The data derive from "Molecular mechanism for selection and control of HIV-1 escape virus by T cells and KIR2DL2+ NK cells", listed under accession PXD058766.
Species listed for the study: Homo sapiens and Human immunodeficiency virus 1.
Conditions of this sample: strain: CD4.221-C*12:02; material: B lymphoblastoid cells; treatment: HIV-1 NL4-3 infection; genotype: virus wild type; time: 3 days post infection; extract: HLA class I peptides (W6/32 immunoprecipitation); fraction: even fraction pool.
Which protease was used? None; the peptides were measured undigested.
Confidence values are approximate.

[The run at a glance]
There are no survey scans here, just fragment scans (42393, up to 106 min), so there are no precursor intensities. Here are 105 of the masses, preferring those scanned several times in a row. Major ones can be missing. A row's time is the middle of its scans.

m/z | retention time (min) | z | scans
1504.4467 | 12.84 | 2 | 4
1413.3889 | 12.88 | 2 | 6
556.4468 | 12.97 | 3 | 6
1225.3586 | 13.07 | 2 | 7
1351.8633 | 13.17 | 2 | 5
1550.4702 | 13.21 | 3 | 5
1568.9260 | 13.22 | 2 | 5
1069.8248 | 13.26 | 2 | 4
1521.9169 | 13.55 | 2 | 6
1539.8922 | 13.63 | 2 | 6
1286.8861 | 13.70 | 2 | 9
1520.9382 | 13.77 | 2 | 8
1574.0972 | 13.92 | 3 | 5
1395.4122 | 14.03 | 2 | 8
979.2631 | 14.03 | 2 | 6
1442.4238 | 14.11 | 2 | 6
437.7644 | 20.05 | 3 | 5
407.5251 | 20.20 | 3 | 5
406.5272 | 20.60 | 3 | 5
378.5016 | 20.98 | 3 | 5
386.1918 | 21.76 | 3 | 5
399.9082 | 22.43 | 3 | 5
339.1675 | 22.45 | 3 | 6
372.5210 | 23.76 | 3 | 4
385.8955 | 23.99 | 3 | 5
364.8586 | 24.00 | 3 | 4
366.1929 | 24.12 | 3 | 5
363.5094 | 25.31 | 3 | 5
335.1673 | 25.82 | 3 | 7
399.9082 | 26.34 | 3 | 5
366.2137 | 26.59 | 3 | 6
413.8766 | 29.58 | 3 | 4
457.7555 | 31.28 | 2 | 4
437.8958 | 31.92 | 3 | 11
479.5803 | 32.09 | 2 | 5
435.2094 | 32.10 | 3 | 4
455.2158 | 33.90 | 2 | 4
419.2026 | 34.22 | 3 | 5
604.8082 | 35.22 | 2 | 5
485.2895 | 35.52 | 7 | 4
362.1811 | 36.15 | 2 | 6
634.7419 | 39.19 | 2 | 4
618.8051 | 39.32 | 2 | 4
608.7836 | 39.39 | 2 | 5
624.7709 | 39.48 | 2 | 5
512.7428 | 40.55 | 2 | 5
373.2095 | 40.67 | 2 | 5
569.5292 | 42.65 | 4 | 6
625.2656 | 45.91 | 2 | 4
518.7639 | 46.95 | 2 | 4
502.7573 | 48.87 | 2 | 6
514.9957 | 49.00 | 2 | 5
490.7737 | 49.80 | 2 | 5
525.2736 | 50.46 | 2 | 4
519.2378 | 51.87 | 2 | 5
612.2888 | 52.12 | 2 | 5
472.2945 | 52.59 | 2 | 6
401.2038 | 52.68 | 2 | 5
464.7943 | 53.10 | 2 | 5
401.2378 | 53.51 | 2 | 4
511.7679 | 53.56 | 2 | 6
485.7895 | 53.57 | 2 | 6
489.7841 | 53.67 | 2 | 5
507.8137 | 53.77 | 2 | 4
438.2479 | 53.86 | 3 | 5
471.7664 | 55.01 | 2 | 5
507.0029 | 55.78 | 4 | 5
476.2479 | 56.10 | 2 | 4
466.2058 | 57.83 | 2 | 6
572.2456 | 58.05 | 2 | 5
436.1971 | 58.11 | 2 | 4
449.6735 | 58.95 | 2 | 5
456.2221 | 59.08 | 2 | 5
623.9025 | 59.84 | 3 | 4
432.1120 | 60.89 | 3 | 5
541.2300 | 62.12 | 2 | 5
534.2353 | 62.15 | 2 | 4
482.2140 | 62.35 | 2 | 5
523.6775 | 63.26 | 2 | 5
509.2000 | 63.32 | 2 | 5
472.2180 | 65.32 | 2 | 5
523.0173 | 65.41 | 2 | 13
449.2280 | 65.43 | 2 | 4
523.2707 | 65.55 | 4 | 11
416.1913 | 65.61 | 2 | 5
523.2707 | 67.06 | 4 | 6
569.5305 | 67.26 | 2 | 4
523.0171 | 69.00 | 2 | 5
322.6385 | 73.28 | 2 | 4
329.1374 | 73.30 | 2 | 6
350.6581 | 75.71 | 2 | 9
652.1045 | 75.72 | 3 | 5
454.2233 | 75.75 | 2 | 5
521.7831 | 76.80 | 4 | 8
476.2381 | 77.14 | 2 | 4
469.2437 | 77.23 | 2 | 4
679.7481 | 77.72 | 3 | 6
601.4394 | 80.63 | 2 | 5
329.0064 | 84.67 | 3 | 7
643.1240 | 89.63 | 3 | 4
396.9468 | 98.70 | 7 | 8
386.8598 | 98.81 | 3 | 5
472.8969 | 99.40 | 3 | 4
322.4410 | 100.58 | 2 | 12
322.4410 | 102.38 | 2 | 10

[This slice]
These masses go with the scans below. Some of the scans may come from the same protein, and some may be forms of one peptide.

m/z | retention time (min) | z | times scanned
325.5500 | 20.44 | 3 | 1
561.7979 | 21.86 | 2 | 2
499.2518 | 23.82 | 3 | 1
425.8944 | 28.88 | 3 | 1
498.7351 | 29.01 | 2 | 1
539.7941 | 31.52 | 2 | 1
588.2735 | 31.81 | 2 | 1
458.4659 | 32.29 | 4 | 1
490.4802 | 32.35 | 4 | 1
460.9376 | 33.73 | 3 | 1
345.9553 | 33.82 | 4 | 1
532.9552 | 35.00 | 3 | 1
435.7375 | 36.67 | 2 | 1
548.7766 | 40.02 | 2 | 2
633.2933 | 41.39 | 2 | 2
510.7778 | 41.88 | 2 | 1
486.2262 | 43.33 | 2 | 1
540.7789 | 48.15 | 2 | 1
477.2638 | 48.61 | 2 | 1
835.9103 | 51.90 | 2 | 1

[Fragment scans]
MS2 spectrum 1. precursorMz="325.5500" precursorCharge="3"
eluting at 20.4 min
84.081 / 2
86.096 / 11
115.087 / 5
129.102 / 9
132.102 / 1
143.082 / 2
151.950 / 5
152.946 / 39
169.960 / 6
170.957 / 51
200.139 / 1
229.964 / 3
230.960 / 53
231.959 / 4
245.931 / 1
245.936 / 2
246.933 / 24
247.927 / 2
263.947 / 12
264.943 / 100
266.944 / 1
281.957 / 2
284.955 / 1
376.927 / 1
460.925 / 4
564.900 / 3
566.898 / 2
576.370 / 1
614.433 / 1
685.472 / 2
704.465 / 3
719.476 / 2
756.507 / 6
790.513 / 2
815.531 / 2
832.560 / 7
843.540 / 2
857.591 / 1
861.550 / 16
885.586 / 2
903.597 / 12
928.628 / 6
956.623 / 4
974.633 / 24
Proposed peptide: AAKKTKKSL
Assignment confidence: 90%
Source protein: Large ribosomal subunit protein eL30 (RPL30, P62888)
Ions assigned: {"84.081": "K-NH3 immonium", "86.096": "L/I immonium", "115.087": "a2", "132.102": "y1", "143.082": "b2", "200.139": "b4++", "576.370": "y5", "704.465": "y6", "756.507": "b7", "815.531": "y7-NH3", "832.560": "y7", "843.540": "b8", "885.586": "y8-H2O", "903.597": "y8", "974.633": "parent"}

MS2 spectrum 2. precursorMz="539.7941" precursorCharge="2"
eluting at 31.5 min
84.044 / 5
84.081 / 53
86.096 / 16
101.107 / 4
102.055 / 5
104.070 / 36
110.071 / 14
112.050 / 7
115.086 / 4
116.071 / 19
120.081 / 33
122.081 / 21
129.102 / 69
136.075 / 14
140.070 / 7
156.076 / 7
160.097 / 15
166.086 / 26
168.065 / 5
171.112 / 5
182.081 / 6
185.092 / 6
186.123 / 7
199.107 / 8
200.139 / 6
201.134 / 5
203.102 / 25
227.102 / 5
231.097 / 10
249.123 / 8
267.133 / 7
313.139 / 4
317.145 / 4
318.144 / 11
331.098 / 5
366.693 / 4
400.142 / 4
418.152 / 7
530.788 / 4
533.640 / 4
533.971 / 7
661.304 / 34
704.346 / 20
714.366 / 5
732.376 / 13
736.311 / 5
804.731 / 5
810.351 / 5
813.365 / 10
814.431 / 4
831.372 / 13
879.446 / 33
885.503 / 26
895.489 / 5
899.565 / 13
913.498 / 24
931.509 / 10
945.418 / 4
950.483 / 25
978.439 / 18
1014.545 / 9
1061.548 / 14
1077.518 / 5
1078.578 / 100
Proposed peptide: KAFHRSSVF
Assignment confidence: 99%
Source protein: Zinc finger protein 619 (ZNF619, Q8N2I2)
Ions assigned: {"84.081": "K-NH3 immonium", "101.107": "a1", "110.071": "H immonium", "120.081": "F immonium", "166.086": "y1", "200.139": "b2", "366.693": "y6++", "530.788": "parent-H2O++", "714.366": "y6-H2O", "732.376": "y6", "814.431": "b7", "879.446": "y7", "885.503": "a8", "895.489": "b8-H2O", "913.498": "b8", "950.483": "y8", "1078.578": "parent"}

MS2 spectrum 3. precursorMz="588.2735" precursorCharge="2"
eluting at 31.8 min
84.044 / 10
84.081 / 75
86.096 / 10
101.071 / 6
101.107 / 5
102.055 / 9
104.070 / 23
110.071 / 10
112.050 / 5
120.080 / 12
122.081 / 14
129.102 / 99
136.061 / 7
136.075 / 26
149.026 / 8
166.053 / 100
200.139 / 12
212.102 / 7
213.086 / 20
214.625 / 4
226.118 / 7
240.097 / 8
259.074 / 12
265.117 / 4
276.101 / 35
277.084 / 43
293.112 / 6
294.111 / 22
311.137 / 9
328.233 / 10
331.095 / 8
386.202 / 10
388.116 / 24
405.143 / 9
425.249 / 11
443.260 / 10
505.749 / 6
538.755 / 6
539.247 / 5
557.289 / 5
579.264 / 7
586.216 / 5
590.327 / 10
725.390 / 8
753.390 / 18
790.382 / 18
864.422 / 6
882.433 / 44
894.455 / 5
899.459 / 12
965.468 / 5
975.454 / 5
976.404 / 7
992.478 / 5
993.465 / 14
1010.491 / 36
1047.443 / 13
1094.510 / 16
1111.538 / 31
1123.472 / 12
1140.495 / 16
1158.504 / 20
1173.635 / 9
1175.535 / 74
Proposed peptide: KAKDFYEQM[Oxidation]
Assignment confidence: 99%
Source protein: Jerky protein homolog (JRK, O75564)
Ions assigned: {"84.044": "E-H2O immonium", "84.081": "K-NH3 immonium", "101.071": "Q immonium", "101.107": "a1", "102.055": "E immonium", "120.080": "F immonium", "136.075": "Y immonium", "166.053": "y1", "200.139": "b2", "276.101": "y2-H2O", "277.084": "y2-NH3", "294.111": "y2", "328.233": "b3", "405.143": "y3-H2O", "425.249": "b4-H2O", "443.260": "b4", "505.749": "b8++", "579.264": "parent-H2O++", "586.216": "y4", "590.327": "b5", "725.390": "a6", "753.390": "b6", "864.422": "b7-H2O", "882.433": "b7", "976.404": "y7", "992.478": "b8-H2O", "993.465": "b8-NH3", "1010.491": "b8", "1047.443": "y8", "1175.535": "parent"}

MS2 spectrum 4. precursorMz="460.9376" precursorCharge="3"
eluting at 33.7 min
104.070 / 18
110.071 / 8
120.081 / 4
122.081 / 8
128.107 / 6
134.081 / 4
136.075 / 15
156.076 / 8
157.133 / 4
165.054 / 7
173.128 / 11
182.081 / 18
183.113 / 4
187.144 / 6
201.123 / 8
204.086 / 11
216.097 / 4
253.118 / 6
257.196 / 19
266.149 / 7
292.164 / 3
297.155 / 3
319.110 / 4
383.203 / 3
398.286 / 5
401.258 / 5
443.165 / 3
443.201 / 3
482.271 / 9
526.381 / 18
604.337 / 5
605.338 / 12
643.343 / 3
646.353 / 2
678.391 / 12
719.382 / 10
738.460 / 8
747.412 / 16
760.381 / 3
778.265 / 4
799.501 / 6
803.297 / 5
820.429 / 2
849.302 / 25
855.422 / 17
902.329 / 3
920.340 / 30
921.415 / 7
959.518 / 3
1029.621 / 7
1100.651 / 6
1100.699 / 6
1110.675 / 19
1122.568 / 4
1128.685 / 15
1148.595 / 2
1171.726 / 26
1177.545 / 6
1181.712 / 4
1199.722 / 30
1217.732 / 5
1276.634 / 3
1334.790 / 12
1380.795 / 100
Proposed peptide: RIKKPDYKVAY
Assignment confidence: 99%
Source protein: Large ribosomal subunit protein uL23m (MRPL23, Q16540)
Ions assigned: {"136.075": "Y immonium", "182.081": "y1", "253.118": "y2", "398.286": "b3", "526.381": "b4", "604.337": "y10-NH3++", "643.343": "y5", "738.460": "b6", "855.422": "y7", "1029.621": "b8", "1110.675": "b9-H2O", "1128.685": "b9", "1171.726": "a10", "1181.712": "b10-H2O", "1199.722": "b10", "1380.795": "parent"}

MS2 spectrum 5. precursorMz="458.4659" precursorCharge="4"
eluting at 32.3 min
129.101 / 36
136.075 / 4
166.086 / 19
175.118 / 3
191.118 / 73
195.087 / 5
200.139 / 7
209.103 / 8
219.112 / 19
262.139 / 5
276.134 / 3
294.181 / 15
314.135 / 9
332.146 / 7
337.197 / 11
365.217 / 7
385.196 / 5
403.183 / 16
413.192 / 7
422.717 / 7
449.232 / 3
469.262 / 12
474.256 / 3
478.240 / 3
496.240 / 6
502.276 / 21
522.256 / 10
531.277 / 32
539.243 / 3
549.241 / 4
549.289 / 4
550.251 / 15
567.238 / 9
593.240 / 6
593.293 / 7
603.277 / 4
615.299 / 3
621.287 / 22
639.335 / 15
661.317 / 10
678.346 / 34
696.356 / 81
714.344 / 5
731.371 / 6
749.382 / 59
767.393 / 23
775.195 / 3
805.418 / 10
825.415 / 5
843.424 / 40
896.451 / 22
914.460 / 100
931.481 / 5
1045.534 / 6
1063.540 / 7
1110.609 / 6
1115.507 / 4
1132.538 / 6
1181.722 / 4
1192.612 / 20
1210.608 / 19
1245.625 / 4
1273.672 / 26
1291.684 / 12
Proposed peptide: RGTYHNKSFFTDDDK
Assignment confidence: 35%
Source protein: Rho GDP-dissociation inhibitor 2 (ARHGDIB, P52566), if the peptide is right
Ions assigned: {"129.101": "y1-H2O", "136.075": "Y immonium", "262.139": "y2", "478.240": "b4", "593.240": "y5", "615.299": "b5", "661.317": "b11-H2O++"}

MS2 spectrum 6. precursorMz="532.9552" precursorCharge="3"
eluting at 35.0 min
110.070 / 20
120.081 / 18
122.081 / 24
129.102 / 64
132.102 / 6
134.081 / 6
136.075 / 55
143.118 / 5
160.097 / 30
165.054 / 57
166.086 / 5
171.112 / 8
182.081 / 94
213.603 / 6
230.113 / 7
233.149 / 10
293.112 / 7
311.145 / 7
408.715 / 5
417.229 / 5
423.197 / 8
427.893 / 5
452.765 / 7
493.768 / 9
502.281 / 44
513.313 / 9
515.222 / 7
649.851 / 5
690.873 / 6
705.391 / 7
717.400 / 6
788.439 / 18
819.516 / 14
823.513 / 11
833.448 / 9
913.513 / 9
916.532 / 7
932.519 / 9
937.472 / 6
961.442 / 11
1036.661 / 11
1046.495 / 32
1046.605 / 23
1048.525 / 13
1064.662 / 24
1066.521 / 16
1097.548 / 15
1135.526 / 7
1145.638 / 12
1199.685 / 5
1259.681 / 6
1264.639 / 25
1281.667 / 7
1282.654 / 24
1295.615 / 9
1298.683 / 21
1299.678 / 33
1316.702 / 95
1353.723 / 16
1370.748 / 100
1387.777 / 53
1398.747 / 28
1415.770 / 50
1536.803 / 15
Proposed peptide: LKRDFGAKTQNGVY
Assignment confidence: 99%
Source protein: Probable ATP-dependent RNA helicase DDX5 (DDX5, P17844)
Ions assigned: {"120.081": "F immonium", "136.075": "Y immonium", "182.081": "y1", "513.313": "b4", "649.851": "b12-H2O++", "717.400": "b6", "788.439": "b7", "916.532": "b8", "937.472": "y9", "1066.521": "y10-H2O", "1145.638": "b10", "1259.681": "b11", "1298.683": "b12-H2O", "1299.678": "b12-NH3", "1316.702": "b12", "1387.777": "a13", "1398.747": "b13-NH3", "1415.770": "b13"}

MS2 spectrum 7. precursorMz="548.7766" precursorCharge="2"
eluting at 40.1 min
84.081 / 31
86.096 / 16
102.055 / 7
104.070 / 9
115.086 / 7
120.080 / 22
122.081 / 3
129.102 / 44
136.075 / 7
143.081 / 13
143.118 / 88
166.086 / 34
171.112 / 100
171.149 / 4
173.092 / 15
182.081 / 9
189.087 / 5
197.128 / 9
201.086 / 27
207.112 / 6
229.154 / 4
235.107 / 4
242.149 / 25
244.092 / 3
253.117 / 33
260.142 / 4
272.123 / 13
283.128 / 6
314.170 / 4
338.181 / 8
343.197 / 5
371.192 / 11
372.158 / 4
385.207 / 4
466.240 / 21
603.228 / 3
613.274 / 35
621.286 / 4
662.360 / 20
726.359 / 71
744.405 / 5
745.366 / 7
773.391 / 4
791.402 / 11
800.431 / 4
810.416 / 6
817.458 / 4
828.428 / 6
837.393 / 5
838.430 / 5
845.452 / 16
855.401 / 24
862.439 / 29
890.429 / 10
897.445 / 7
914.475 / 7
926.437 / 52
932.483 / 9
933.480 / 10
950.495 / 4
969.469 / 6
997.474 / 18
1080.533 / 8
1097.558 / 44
Proposed peptide: VAAEIM[Oxidation]QRY
Assignment confidence: 99%
Source protein: E3 ubiquitin-protein ligase RNF144A (RNF144A, P50876)
Ions assigned: {"86.096": "L/I immonium", "102.055": "E immonium", "115.086": "internal AA-CO", "136.075": "Y immonium", "143.081": "internal AA", "143.118": "a2", "171.112": "b2", "173.092": "internal AE-CO", "182.081": "y1", "201.086": "internal AE", "242.149": "b3", "272.123": "internal AAE", "314.170": "internal AEI", "338.181": "y2", "343.197": "a4", "371.192": "b4", "385.207": "internal AAEI", "466.240": "y3", "613.274": "y4", "662.360": "y5-CH4SO", "726.359": "y5", "791.402": "y6-CH4SO", "837.393": "y6-H2O", "855.401": "y6", "862.439": "y7-CH4SO", "926.437": "y7", "933.480": "y8-CH4SO", "997.474": "y8"}

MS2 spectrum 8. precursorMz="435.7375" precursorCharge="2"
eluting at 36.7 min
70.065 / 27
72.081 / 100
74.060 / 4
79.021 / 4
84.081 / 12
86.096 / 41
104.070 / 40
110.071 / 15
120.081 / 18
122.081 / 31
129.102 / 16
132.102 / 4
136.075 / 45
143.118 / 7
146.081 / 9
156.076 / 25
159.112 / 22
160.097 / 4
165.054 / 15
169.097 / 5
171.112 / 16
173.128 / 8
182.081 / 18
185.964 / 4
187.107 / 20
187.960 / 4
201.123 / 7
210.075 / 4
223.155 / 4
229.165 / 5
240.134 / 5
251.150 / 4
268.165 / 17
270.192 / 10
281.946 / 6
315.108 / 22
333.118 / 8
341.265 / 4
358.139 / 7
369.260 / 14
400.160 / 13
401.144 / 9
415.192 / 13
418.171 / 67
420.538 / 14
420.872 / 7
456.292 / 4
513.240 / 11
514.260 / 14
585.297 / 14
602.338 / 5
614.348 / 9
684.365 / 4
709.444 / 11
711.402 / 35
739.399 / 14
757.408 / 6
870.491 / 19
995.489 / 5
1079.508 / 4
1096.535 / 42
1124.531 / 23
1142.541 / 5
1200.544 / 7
Proposed peptide: VSVAVGTTH
Assignment confidence: 99%
Source protein: Small conductance calcium-activated potassium channel protein 3 (KCNN3, Q9UGI6)
Ions assigned: {"72.081": "V immonium", "74.060": "T immonium", "110.071": "H immonium", "156.076": "y1", "159.112": "a2", "169.097": "b2-H2O", "187.107": "b2", "268.165": "b3-H2O", "415.192": "y4", "514.260": "y5", "585.297": "y6", "614.348": "b7", "684.365": "y7"}

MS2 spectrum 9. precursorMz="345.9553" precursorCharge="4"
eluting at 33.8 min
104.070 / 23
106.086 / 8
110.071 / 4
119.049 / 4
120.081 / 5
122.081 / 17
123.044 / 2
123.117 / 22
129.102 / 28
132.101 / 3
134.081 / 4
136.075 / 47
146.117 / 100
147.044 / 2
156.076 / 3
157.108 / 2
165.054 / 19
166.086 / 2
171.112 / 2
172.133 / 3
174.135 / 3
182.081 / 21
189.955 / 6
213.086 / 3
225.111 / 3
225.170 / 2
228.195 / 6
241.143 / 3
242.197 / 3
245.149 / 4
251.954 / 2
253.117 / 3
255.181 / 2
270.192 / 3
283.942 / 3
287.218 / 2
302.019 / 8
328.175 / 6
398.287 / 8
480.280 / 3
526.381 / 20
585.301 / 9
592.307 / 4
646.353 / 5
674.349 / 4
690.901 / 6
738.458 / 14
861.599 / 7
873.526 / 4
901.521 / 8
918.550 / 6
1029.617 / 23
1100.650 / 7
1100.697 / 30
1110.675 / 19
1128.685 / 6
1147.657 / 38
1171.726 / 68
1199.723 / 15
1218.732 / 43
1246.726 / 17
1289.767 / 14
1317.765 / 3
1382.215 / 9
The same neutral mass as scan 4, at another charge and at about the same time. The peaks in common include scan 4's b3, b4, b6, b8, b9, b10, y1 and y2.
Proposed peptide: RIKKPDYKVAY
Assignment confidence: 99%
Source protein: Large ribosomal subunit protein uL23m (MRPL23, Q16540)
Ions assigned: {"136.075": "Y immonium", "182.081": "y1", "242.197": "a2", "253.117": "y2", "255.181": "b4-NH3++", "270.192": "b2", "398.287": "b3", "480.280": "y4", "526.381": "b4", "674.349": "internal PDYKVA", "690.901": "parent++", "738.458": "b6", "873.526": "a7", "901.521": "b7", "1029.617": "b8", "1100.697": "a9", "1110.675": "b9-H2O", "1128.685": "b9", "1171.726": "a10", "1199.723": "b10"}

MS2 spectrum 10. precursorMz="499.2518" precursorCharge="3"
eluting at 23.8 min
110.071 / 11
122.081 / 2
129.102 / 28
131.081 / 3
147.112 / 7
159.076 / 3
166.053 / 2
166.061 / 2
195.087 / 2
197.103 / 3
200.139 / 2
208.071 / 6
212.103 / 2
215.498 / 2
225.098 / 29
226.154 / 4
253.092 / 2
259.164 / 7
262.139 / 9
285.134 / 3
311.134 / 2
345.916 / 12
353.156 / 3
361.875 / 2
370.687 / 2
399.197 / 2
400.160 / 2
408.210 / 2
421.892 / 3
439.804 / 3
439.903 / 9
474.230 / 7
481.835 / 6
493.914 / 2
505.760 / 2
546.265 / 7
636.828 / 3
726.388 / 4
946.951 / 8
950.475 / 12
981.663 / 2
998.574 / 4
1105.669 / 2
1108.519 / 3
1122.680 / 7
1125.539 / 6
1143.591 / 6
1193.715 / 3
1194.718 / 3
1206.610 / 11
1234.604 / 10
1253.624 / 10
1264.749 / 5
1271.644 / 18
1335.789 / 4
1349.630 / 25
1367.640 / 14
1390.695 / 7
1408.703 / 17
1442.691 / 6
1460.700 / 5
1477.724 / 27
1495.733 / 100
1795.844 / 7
Proposed peptide: SHQKRTPDFHDK
Assignment confidence: 98%
Source protein: Cytochrome c oxidase subunit 7B, mitochondrial (COX7B, P24311)
Ions assigned: {"110.071": "H immonium", "129.102": "y1-H2O", "147.112": "y1", "197.103": "a2", "225.098": "b2", "262.139": "y2", "353.156": "b3", "399.197": "y3", "400.160": "internal DFH", "546.265": "y4", "950.475": "b8", "1143.591": "y9", "1206.610": "a10", "1234.604": "b10", "1253.624": "y10-H2O", "1271.644": "y10", "1349.630": "b11", "1390.695": "y11-H2O", "1408.703": "y11", "1495.733": "parent"}

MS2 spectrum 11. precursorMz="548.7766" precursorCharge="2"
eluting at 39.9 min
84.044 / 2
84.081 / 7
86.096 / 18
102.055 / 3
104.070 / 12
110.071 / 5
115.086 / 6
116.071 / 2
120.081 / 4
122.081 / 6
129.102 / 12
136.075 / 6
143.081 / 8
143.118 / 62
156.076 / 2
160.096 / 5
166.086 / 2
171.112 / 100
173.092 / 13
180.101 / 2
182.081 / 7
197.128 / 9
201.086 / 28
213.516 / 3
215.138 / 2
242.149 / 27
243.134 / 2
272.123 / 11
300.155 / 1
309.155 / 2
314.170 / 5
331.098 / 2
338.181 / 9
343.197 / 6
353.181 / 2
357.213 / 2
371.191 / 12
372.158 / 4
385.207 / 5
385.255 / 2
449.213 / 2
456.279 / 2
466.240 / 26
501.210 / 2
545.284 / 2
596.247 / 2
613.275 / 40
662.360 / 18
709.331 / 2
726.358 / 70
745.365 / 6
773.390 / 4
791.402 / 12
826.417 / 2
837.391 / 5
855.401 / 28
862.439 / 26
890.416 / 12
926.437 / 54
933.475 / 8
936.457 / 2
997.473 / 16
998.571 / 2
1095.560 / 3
The same precursor as scan 7 and at about the same time. The peaks in common include that scan's y1, y2, y3, y4, y5, y6, y7 and y8.
Proposed peptide: VAAEIM[Oxidation]QRY
Assignment confidence: 99%
Source protein: E3 ubiquitin-protein ligase RNF144A (RNF144A, P50876)
Ions assigned: {"84.044": "E-H2O immonium", "86.096": "L/I immonium", "102.055": "E immonium", "115.086": "internal AA-CO", "136.075": "Y immonium", "143.081": "internal AA", "143.118": "a2", "171.112": "b2", "173.092": "internal AE-CO", "182.081": "y1", "201.086": "internal AE", "215.138": "internal EI-CO", "242.149": "b3", "243.134": "internal EI", "272.123": "internal AAE", "314.170": "internal AEI", "338.181": "y2", "343.197": "a4", "353.181": "b4-H2O", "371.191": "b4", "385.207": "internal AAEI", "449.213": "y3-NH3", "466.240": "y3", "545.284": "internal IM[Oxidation]QR", "596.247": "y4-NH3", "613.275": "y4", "662.360": "y5-CH4SO", "709.331": "y5-NH3", "726.358": "y5", "791.402": "y6-CH4SO", "837.391": "y6-H2O", "855.401": "y6", "862.439": "y7-CH4SO", "926.437": "y7", "933.475": "y8-CH4SO", "997.473": "y8"}

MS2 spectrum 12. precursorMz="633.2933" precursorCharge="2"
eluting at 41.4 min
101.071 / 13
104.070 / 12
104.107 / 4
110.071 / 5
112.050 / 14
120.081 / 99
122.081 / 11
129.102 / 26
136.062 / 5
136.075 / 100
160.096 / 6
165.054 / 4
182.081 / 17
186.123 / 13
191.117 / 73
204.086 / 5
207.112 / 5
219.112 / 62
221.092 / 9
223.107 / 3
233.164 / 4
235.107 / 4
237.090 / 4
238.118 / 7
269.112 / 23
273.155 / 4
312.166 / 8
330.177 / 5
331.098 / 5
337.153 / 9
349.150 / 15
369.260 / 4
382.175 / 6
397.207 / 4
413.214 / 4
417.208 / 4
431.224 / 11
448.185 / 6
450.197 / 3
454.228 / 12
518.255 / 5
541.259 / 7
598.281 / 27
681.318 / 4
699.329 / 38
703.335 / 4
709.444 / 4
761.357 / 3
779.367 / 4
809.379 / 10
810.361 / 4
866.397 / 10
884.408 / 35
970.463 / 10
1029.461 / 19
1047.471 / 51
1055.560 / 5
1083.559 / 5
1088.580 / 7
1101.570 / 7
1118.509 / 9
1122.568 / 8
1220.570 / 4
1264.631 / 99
Proposed peptide: FAYGQTGSGKSY
Assignment confidence: 99%
Source protein: Kinesin-like protein KIF13B (KIF13B, Q9NQT8) (or a close relative)
Ions assigned: {"101.071": "Q immonium", "120.081": "F immonium", "136.075": "Y immonium", "182.081": "y1", "186.123": "internal GK", "191.117": "a2", "207.112": "internal AY-CO", "219.112": "b2", "221.092": "internal YG", "235.107": "internal AY", "269.112": "y2", "273.155": "internal SGK", "330.177": "internal GSGK", "349.150": "internal YGQ", "382.175": "b3", "397.207": "y3", "450.197": "internal YGQT", "454.228": "y4", "541.259": "y5", "598.281": "y6", "681.318": "y7-H2O", "699.329": "y7", "809.379": "y8-H2O", "810.361": "y8-NH3", "866.397": "y9-H2O", "884.408": "y9", "1029.461": "y10-H2O", "1047.471": "y10", "1118.509": "y11"}

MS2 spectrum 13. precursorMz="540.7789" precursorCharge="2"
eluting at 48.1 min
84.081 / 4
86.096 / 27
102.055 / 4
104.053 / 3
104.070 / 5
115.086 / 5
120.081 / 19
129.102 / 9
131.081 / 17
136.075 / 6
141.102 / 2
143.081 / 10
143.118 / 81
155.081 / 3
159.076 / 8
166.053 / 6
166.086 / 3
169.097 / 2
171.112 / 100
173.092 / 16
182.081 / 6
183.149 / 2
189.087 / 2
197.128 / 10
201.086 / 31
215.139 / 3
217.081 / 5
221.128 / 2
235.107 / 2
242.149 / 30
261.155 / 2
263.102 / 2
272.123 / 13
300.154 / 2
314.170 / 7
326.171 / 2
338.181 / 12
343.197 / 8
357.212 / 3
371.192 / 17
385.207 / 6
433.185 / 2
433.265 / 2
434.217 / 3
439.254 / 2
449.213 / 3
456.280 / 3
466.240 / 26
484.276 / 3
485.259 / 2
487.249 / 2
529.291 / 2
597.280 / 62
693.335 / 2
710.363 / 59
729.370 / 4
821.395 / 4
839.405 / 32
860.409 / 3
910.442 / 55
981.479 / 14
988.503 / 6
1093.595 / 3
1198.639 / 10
Relative to scan 7, this peptide measures about 16.00 Da lighter. Shared peaks include scan 7's b2, b3, b4, y1, y2 and y3. Moved by the same mass: scan 7's y4 to 597.280, y5 to 710.363, y6 to 839.405, y7 to 910.442, y8 to 981.479.
Proposed peptide: VAAEIMQRY
Assignment confidence: 99%
Source protein: E3 ubiquitin-protein ligase RNF144A (RNF144A, P50876)
Ions assigned: {"86.096": "L/I immonium", "102.055": "E immonium", "104.053": "M immonium", "115.086": "internal AA-CO", "136.075": "Y immonium", "143.081": "internal AA", "143.118": "a2", "171.112": "b2", "173.092": "internal AE-CO", "182.081": "y1", "201.086": "internal AE", "242.149": "b3", "272.123": "internal AAE", "314.170": "internal AEI", "338.181": "y2", "343.197": "a4", "371.192": "b4", "385.207": "internal AAEI", "449.213": "y3-NH3", "456.280": "a5", "466.240": "y3", "484.276": "b5", "529.291": "internal IMQR", "597.280": "y4", "693.335": "y5-NH3", "710.363": "y5", "821.395": "y6-H2O", "839.405": "y6", "910.442": "y7", "981.479": "y8"}

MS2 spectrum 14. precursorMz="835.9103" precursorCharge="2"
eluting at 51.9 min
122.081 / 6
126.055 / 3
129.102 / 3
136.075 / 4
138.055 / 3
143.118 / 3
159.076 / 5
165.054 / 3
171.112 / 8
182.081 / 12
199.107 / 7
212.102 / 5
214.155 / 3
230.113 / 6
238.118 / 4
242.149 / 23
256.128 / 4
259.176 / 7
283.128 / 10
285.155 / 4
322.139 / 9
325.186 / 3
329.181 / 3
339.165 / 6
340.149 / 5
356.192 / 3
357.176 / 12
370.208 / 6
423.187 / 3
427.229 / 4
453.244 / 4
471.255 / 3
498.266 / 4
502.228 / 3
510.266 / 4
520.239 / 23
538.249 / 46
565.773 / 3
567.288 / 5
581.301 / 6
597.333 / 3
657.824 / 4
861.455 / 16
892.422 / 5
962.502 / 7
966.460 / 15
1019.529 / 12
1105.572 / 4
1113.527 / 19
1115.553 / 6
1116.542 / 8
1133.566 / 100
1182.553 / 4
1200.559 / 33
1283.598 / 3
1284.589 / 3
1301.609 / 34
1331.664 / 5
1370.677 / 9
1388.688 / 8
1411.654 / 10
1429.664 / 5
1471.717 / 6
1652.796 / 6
Proposed peptide: AGIQTSFRTGNPTGTY
Assignment confidence: 99%
Source protein: Probable ATP-dependent RNA helicase DDX5 (DDX5, P17844)
Ions assigned: {"136.075": "Y immonium", "143.118": "internal GI-CO", "159.076": "internal TG", "171.112": "internal GI", "182.081": "y1", "199.107": "internal PT", "212.102": "internal NP", "214.155": "a3", "230.113": "internal QT", "238.118": "internal PTG-H2O", "242.149": "b3", "256.128": "internal PTG", "283.128": "y2", "322.139": "y3-H2O", "340.149": "y3", "357.176": "internal PTGT", "370.208": "b4", "423.187": "y4-H2O", "453.244": "b5-H2O", "471.255": "b5", "510.266": "b10++", "520.239": "y5-H2O", "538.249": "y5", "567.288": "b11++", "657.824": "b13-NH3++", "861.455": "b8", "962.502": "b9", "966.460": "y9", "1019.529": "b10", "1105.572": "a11", "1113.527": "y10", "1115.553": "b11-H2O", "1116.542": "b11-NH3", "1133.566": "b11", "1182.553": "y11-H2O", "1200.559": "y11", "1283.598": "y12-H2O", "1284.589": "y12-NH3", "1301.609": "y12", "1331.664": "b13", "1370.677": "b14-H2O", "1388.688": "b14", "1411.654": "y13-H2O", "1429.664": "y13", "1471.717": "b15-H2O"}

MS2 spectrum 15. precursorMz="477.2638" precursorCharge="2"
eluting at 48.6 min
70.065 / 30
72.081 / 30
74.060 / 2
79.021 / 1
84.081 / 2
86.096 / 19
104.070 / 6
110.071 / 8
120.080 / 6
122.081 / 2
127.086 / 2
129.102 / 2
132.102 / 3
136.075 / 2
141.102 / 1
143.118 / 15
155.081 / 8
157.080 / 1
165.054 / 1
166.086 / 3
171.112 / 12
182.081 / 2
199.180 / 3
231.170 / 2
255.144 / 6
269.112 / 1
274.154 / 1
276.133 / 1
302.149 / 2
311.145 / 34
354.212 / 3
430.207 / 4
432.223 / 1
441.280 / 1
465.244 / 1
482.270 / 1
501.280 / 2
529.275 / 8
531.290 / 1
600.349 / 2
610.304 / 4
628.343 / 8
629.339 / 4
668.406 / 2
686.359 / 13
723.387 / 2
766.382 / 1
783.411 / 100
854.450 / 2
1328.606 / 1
Proposed peptide: VAPGFQVVH
Assignment confidence: 99%
Source protein: Zinc finger MYND domain-containing protein 19 (ZMYND19, Q96E35)
Ions assigned: {"70.065": "P immonium", "72.081": "V immonium", "110.071": "H immonium", "120.080": "F immonium", "127.086": "internal PG-CO", "143.118": "a2", "155.081": "internal PG", "171.112": "b2", "255.144": "y2", "276.133": "internal FQ", "302.149": "internal PGF", "354.212": "y3", "430.207": "internal PGFQ", "432.223": "internal GFQV", "465.244": "y4-NH3", "482.270": "y4", "529.275": "internal PGFQV", "628.343": "internal PGFQVV", "629.339": "y5", "686.359": "y6", "766.382": "y7-NH3", "783.411": "y7", "854.450": "y8"}

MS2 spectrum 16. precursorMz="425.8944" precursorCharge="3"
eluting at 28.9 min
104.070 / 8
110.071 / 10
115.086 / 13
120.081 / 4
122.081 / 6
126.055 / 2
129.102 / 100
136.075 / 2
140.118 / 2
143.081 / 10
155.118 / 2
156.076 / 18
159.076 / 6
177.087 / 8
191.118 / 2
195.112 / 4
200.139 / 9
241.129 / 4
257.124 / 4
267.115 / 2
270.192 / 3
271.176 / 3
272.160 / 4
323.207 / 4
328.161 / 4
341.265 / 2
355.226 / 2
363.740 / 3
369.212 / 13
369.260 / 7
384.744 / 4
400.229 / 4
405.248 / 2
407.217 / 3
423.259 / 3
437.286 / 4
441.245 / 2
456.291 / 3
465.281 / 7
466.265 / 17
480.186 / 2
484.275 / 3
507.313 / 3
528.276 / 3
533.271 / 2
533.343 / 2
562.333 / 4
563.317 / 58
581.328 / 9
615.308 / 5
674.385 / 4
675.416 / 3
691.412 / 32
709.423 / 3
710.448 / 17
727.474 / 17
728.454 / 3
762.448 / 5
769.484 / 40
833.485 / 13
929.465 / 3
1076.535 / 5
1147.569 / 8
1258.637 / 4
Proposed peptide: KAFGEKSSLATH
Assignment confidence: 90%
Source protein: Zinc finger protein 84 (ZNF84, P51523)
Ions assigned: {"110.071": "H immonium", "120.081": "F immonium", "156.076": "y1", "200.139": "b2", "257.124": "y2", "328.161": "y3", "441.245": "y4", "528.276": "y5", "533.271": "b5", "615.308": "y6", "929.465": "y9", "1076.535": "y10", "1147.569": "y11"}

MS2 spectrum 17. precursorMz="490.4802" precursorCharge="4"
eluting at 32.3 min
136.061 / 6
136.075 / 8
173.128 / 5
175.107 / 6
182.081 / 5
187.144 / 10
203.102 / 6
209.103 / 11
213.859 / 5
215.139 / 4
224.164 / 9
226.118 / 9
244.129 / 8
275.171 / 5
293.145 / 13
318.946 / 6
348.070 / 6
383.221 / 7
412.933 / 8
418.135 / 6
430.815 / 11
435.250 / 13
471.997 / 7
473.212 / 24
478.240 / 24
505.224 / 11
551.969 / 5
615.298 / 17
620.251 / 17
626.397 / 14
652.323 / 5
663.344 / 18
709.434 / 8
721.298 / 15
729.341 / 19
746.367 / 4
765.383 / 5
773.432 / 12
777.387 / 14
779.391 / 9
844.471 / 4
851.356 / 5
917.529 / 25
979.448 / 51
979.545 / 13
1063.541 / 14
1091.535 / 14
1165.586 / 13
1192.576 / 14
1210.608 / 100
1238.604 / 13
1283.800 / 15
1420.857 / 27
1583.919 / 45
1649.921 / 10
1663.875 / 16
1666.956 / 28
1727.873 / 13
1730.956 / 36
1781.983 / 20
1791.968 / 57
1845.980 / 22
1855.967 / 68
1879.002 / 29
Proposed peptide: RGTYHNKSFFTDDDKQ
Assignment confidence: 90%
Source protein: Rho GDP-dissociation inhibitor 2 (ARHGDIB, P52566)
Ions assigned: {"136.075": "Y immonium", "275.171": "y2", "478.240": "b4", "505.224": "y4", "615.298": "b5", "620.251": "y5", "721.298": "y6", "729.341": "b6", "1063.541": "a9", "1091.535": "b9", "1210.608": "a10", "1238.604": "b10"}

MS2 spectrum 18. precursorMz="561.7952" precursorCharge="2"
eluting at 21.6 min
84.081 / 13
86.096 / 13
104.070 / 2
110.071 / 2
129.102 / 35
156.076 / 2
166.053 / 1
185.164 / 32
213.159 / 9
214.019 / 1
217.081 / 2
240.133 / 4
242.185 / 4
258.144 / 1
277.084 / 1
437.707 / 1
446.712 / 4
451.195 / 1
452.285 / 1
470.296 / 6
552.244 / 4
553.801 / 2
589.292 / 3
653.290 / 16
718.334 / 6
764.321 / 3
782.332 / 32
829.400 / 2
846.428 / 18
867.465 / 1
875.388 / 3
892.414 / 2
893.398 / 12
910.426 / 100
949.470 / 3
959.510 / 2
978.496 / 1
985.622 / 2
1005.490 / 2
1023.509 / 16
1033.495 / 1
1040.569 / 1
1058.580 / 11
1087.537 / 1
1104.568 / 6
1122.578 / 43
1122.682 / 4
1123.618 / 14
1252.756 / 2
Proposed peptide: VIKETTREM[Oxidation]
Assignment confidence: 99%
Source protein: Mitochondrial carrier homolog 2 (MTCH2, Q9Y6C9)
Ions assigned: {"84.081": "K-NH3 immonium", "86.096": "L/I immonium", "166.053": "y1", "185.164": "a2", "213.159": "b2", "240.133": "internal KE-H2O", "242.185": "internal IK", "258.144": "internal KE", "277.084": "y2-H2O", "446.712": "y7-H2O++", "451.195": "y3", "452.285": "b4-H2O", "470.296": "b4", "552.244": "y4", "589.292": "y5-CH4SO", "653.290": "y5", "718.334": "y6-CH4SO", "764.321": "y6-H2O", "782.332": "y6", "846.428": "y7-CH4SO", "892.414": "y7-H2O", "893.398": "y7-NH3", "910.426": "y7", "959.510": "y8-CH4SO", "1005.490": "y8-H2O", "1023.509": "y8", "1122.578": "parent"}

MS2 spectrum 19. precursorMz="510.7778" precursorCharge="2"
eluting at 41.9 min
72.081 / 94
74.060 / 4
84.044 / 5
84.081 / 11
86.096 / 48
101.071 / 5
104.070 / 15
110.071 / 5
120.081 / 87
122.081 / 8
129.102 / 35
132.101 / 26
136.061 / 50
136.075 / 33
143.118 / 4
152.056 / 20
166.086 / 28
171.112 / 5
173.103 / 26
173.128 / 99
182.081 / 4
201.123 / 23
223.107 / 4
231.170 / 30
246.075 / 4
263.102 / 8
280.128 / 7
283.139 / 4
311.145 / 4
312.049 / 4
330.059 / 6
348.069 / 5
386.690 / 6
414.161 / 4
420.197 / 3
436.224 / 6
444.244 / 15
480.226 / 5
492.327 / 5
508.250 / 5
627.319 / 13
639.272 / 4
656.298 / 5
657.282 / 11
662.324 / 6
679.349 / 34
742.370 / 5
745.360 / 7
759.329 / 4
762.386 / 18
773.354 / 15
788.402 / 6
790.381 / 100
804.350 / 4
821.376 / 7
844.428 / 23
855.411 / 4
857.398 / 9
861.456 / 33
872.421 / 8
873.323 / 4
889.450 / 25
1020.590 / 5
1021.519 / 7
Proposed peptide: YSRTPGQVL
Assignment confidence: 98%
Source protein: Serine/threonine-protein kinase greatwall (MASTL, Q96GX5)
Ions assigned: {"72.081": "V immonium", "74.060": "T immonium", "84.044": "Q-NH3 immonium", "86.096": "L/I immonium", "101.071": "Q immonium", "132.101": "y1", "136.075": "Y immonium", "223.107": "a2", "231.170": "y2", "283.139": "internal PGQ", "386.690": "b7-H2O++", "436.224": "b8-H2O++", "508.250": "b4", "662.324": "b6", "762.386": "a7", "773.354": "b7-NH3", "790.381": "b7", "861.456": "a8", "872.421": "b8-NH3", "889.450": "b8"}

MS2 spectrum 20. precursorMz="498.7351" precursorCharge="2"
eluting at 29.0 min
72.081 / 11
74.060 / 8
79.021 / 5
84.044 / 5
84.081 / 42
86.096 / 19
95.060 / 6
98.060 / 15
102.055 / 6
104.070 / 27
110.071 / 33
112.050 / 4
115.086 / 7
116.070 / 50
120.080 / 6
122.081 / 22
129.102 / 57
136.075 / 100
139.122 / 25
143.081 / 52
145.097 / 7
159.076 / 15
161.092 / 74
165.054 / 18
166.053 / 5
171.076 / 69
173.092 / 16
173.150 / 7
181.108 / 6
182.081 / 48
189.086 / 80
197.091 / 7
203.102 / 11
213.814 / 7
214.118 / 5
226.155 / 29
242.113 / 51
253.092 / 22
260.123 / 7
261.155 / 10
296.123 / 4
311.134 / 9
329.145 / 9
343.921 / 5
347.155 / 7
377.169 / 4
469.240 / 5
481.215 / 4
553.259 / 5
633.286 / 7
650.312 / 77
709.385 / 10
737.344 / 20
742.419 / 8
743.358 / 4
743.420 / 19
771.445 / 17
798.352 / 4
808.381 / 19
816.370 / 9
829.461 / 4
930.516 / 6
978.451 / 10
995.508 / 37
Proposed peptide: STASPKENY
Assignment confidence: 99%
Source protein: S phase cyclin A-associated protein in the endoplasmic reticulum (SCAPER, Q9BY12)
Ions assigned: {"74.060": "T immonium", "84.044": "E-H2O immonium", "84.081": "K-NH3 immonium", "102.055": "E immonium", "136.075": "Y immonium", "145.097": "internal TA-CO", "159.076": "internal AS", "161.092": "a2", "171.076": "b2-H2O", "173.092": "internal TA", "182.081": "y1", "189.086": "b2", "226.155": "internal PK", "242.113": "b3-H2O", "260.123": "b3", "296.123": "y2", "329.145": "b4-H2O", "347.155": "b4", "469.240": "internal PKEN", "553.259": "y4", "633.286": "y5-NH3", "650.312": "y5", "737.344": "y6", "798.352": "b8-NH3", "808.381": "y7"}

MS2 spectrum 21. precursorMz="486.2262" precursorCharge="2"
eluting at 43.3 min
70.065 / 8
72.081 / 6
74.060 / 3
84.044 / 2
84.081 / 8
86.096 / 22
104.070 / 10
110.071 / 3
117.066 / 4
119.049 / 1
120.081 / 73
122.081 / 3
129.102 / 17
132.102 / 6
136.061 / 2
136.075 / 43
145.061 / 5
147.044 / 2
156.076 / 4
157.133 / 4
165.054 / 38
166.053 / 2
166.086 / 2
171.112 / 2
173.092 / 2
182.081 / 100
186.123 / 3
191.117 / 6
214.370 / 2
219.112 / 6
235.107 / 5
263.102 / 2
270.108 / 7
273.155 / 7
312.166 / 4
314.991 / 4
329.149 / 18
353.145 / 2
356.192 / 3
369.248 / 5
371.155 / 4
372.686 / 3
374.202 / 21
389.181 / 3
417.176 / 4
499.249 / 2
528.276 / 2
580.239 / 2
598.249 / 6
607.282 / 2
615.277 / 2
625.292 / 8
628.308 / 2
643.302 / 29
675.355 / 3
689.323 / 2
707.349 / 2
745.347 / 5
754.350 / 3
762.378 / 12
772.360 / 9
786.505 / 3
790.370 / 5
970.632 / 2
Proposed peptide: SGKTPGDFY
Assignment confidence: 99%
Source protein: Girdin (CCDC88A, Q3V6T2)
Ions assigned: {"70.065": "P immonium", "74.060": "T immonium", "84.081": "K-NH3 immonium", "117.066": "a2", "120.081": "F immonium", "136.075": "Y immonium", "145.061": "b2", "182.081": "y1", "186.123": "internal GK", "235.107": "internal DF-CO", "263.102": "internal DF", "270.108": "internal PGD", "273.155": "b3", "329.149": "y2", "356.192": "b4-H2O", "371.155": "internal TPGD", "374.202": "b4", "417.176": "internal PGDF", "528.276": "b6", "580.239": "y5-H2O", "598.249": "y5", "625.292": "b7-H2O", "643.302": "b7", "762.378": "a8", "772.360": "b8-H2O", "790.370": "b8"}

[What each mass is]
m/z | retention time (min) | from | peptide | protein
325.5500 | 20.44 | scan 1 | AAKKTKKSL | RPL30
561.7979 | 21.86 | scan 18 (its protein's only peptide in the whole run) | VIKETTREM[Oxidation] | MTCH2 (rests on one peptide)
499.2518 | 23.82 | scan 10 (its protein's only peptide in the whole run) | SHQKRTPDFHDK | COX7B (rests on one peptide)
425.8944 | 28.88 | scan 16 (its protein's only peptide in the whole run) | KAFGEKSSLATH | ZNF84 (rests on one peptide)
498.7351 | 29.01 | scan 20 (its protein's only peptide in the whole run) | STASPKENY | SCAPER (rests on one peptide)
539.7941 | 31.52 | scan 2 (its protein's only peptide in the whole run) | KAFHRSSVF | ZNF619 (rests on one peptide)
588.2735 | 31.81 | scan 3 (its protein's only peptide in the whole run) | KAKDFYEQM[Oxidation] | JRK (rests on one peptide)
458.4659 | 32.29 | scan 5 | RGTYHNKSFFTDDDK (only a guess) | ARHGDIB, if the peptide is right
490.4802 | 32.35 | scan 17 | RGTYHNKSFFTDDDKQ | ARHGDIB
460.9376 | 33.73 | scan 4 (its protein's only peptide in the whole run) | RIKKPDYKVAY | MRPL23 (rests on one peptide)
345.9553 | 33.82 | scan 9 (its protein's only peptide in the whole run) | RIKKPDYKVAY | MRPL23 (rests on one peptide)
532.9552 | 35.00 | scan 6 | LKRDFGAKTQNGVY | DDX5
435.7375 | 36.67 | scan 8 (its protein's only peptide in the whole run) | VSVAVGTTH | KCNN3 (rests on one peptide)
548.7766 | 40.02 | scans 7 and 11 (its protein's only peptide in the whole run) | VAAEIM[Oxidation]QRY | RNF144A (rests on one peptide)
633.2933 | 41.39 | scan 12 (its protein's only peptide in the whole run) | FAYGQTGSGKSY | KIF13B (or a close relative) (rests on one peptide)
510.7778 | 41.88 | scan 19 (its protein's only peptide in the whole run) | YSRTPGQVL | MASTL (rests on one peptide)
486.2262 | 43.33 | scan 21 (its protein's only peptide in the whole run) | SGKTPGDFY | CCDC88A (rests on one peptide)
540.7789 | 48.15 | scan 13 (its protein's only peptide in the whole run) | VAAEIMQRY | RNF144A (rests on one peptide)
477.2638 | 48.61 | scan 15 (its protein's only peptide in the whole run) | VAPGFQVVH | ZMYND19 (rests on one peptide)
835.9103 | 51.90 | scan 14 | AGIQTSFRTGNPTGTY | DDX5

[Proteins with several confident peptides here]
- Scans 6 and 14: 2 peptides of Probable ATP-dependent RNA helicase DDX5 (DDX5, P17844). These scans cover residues 522-535 and 552-567 of its 614 residues.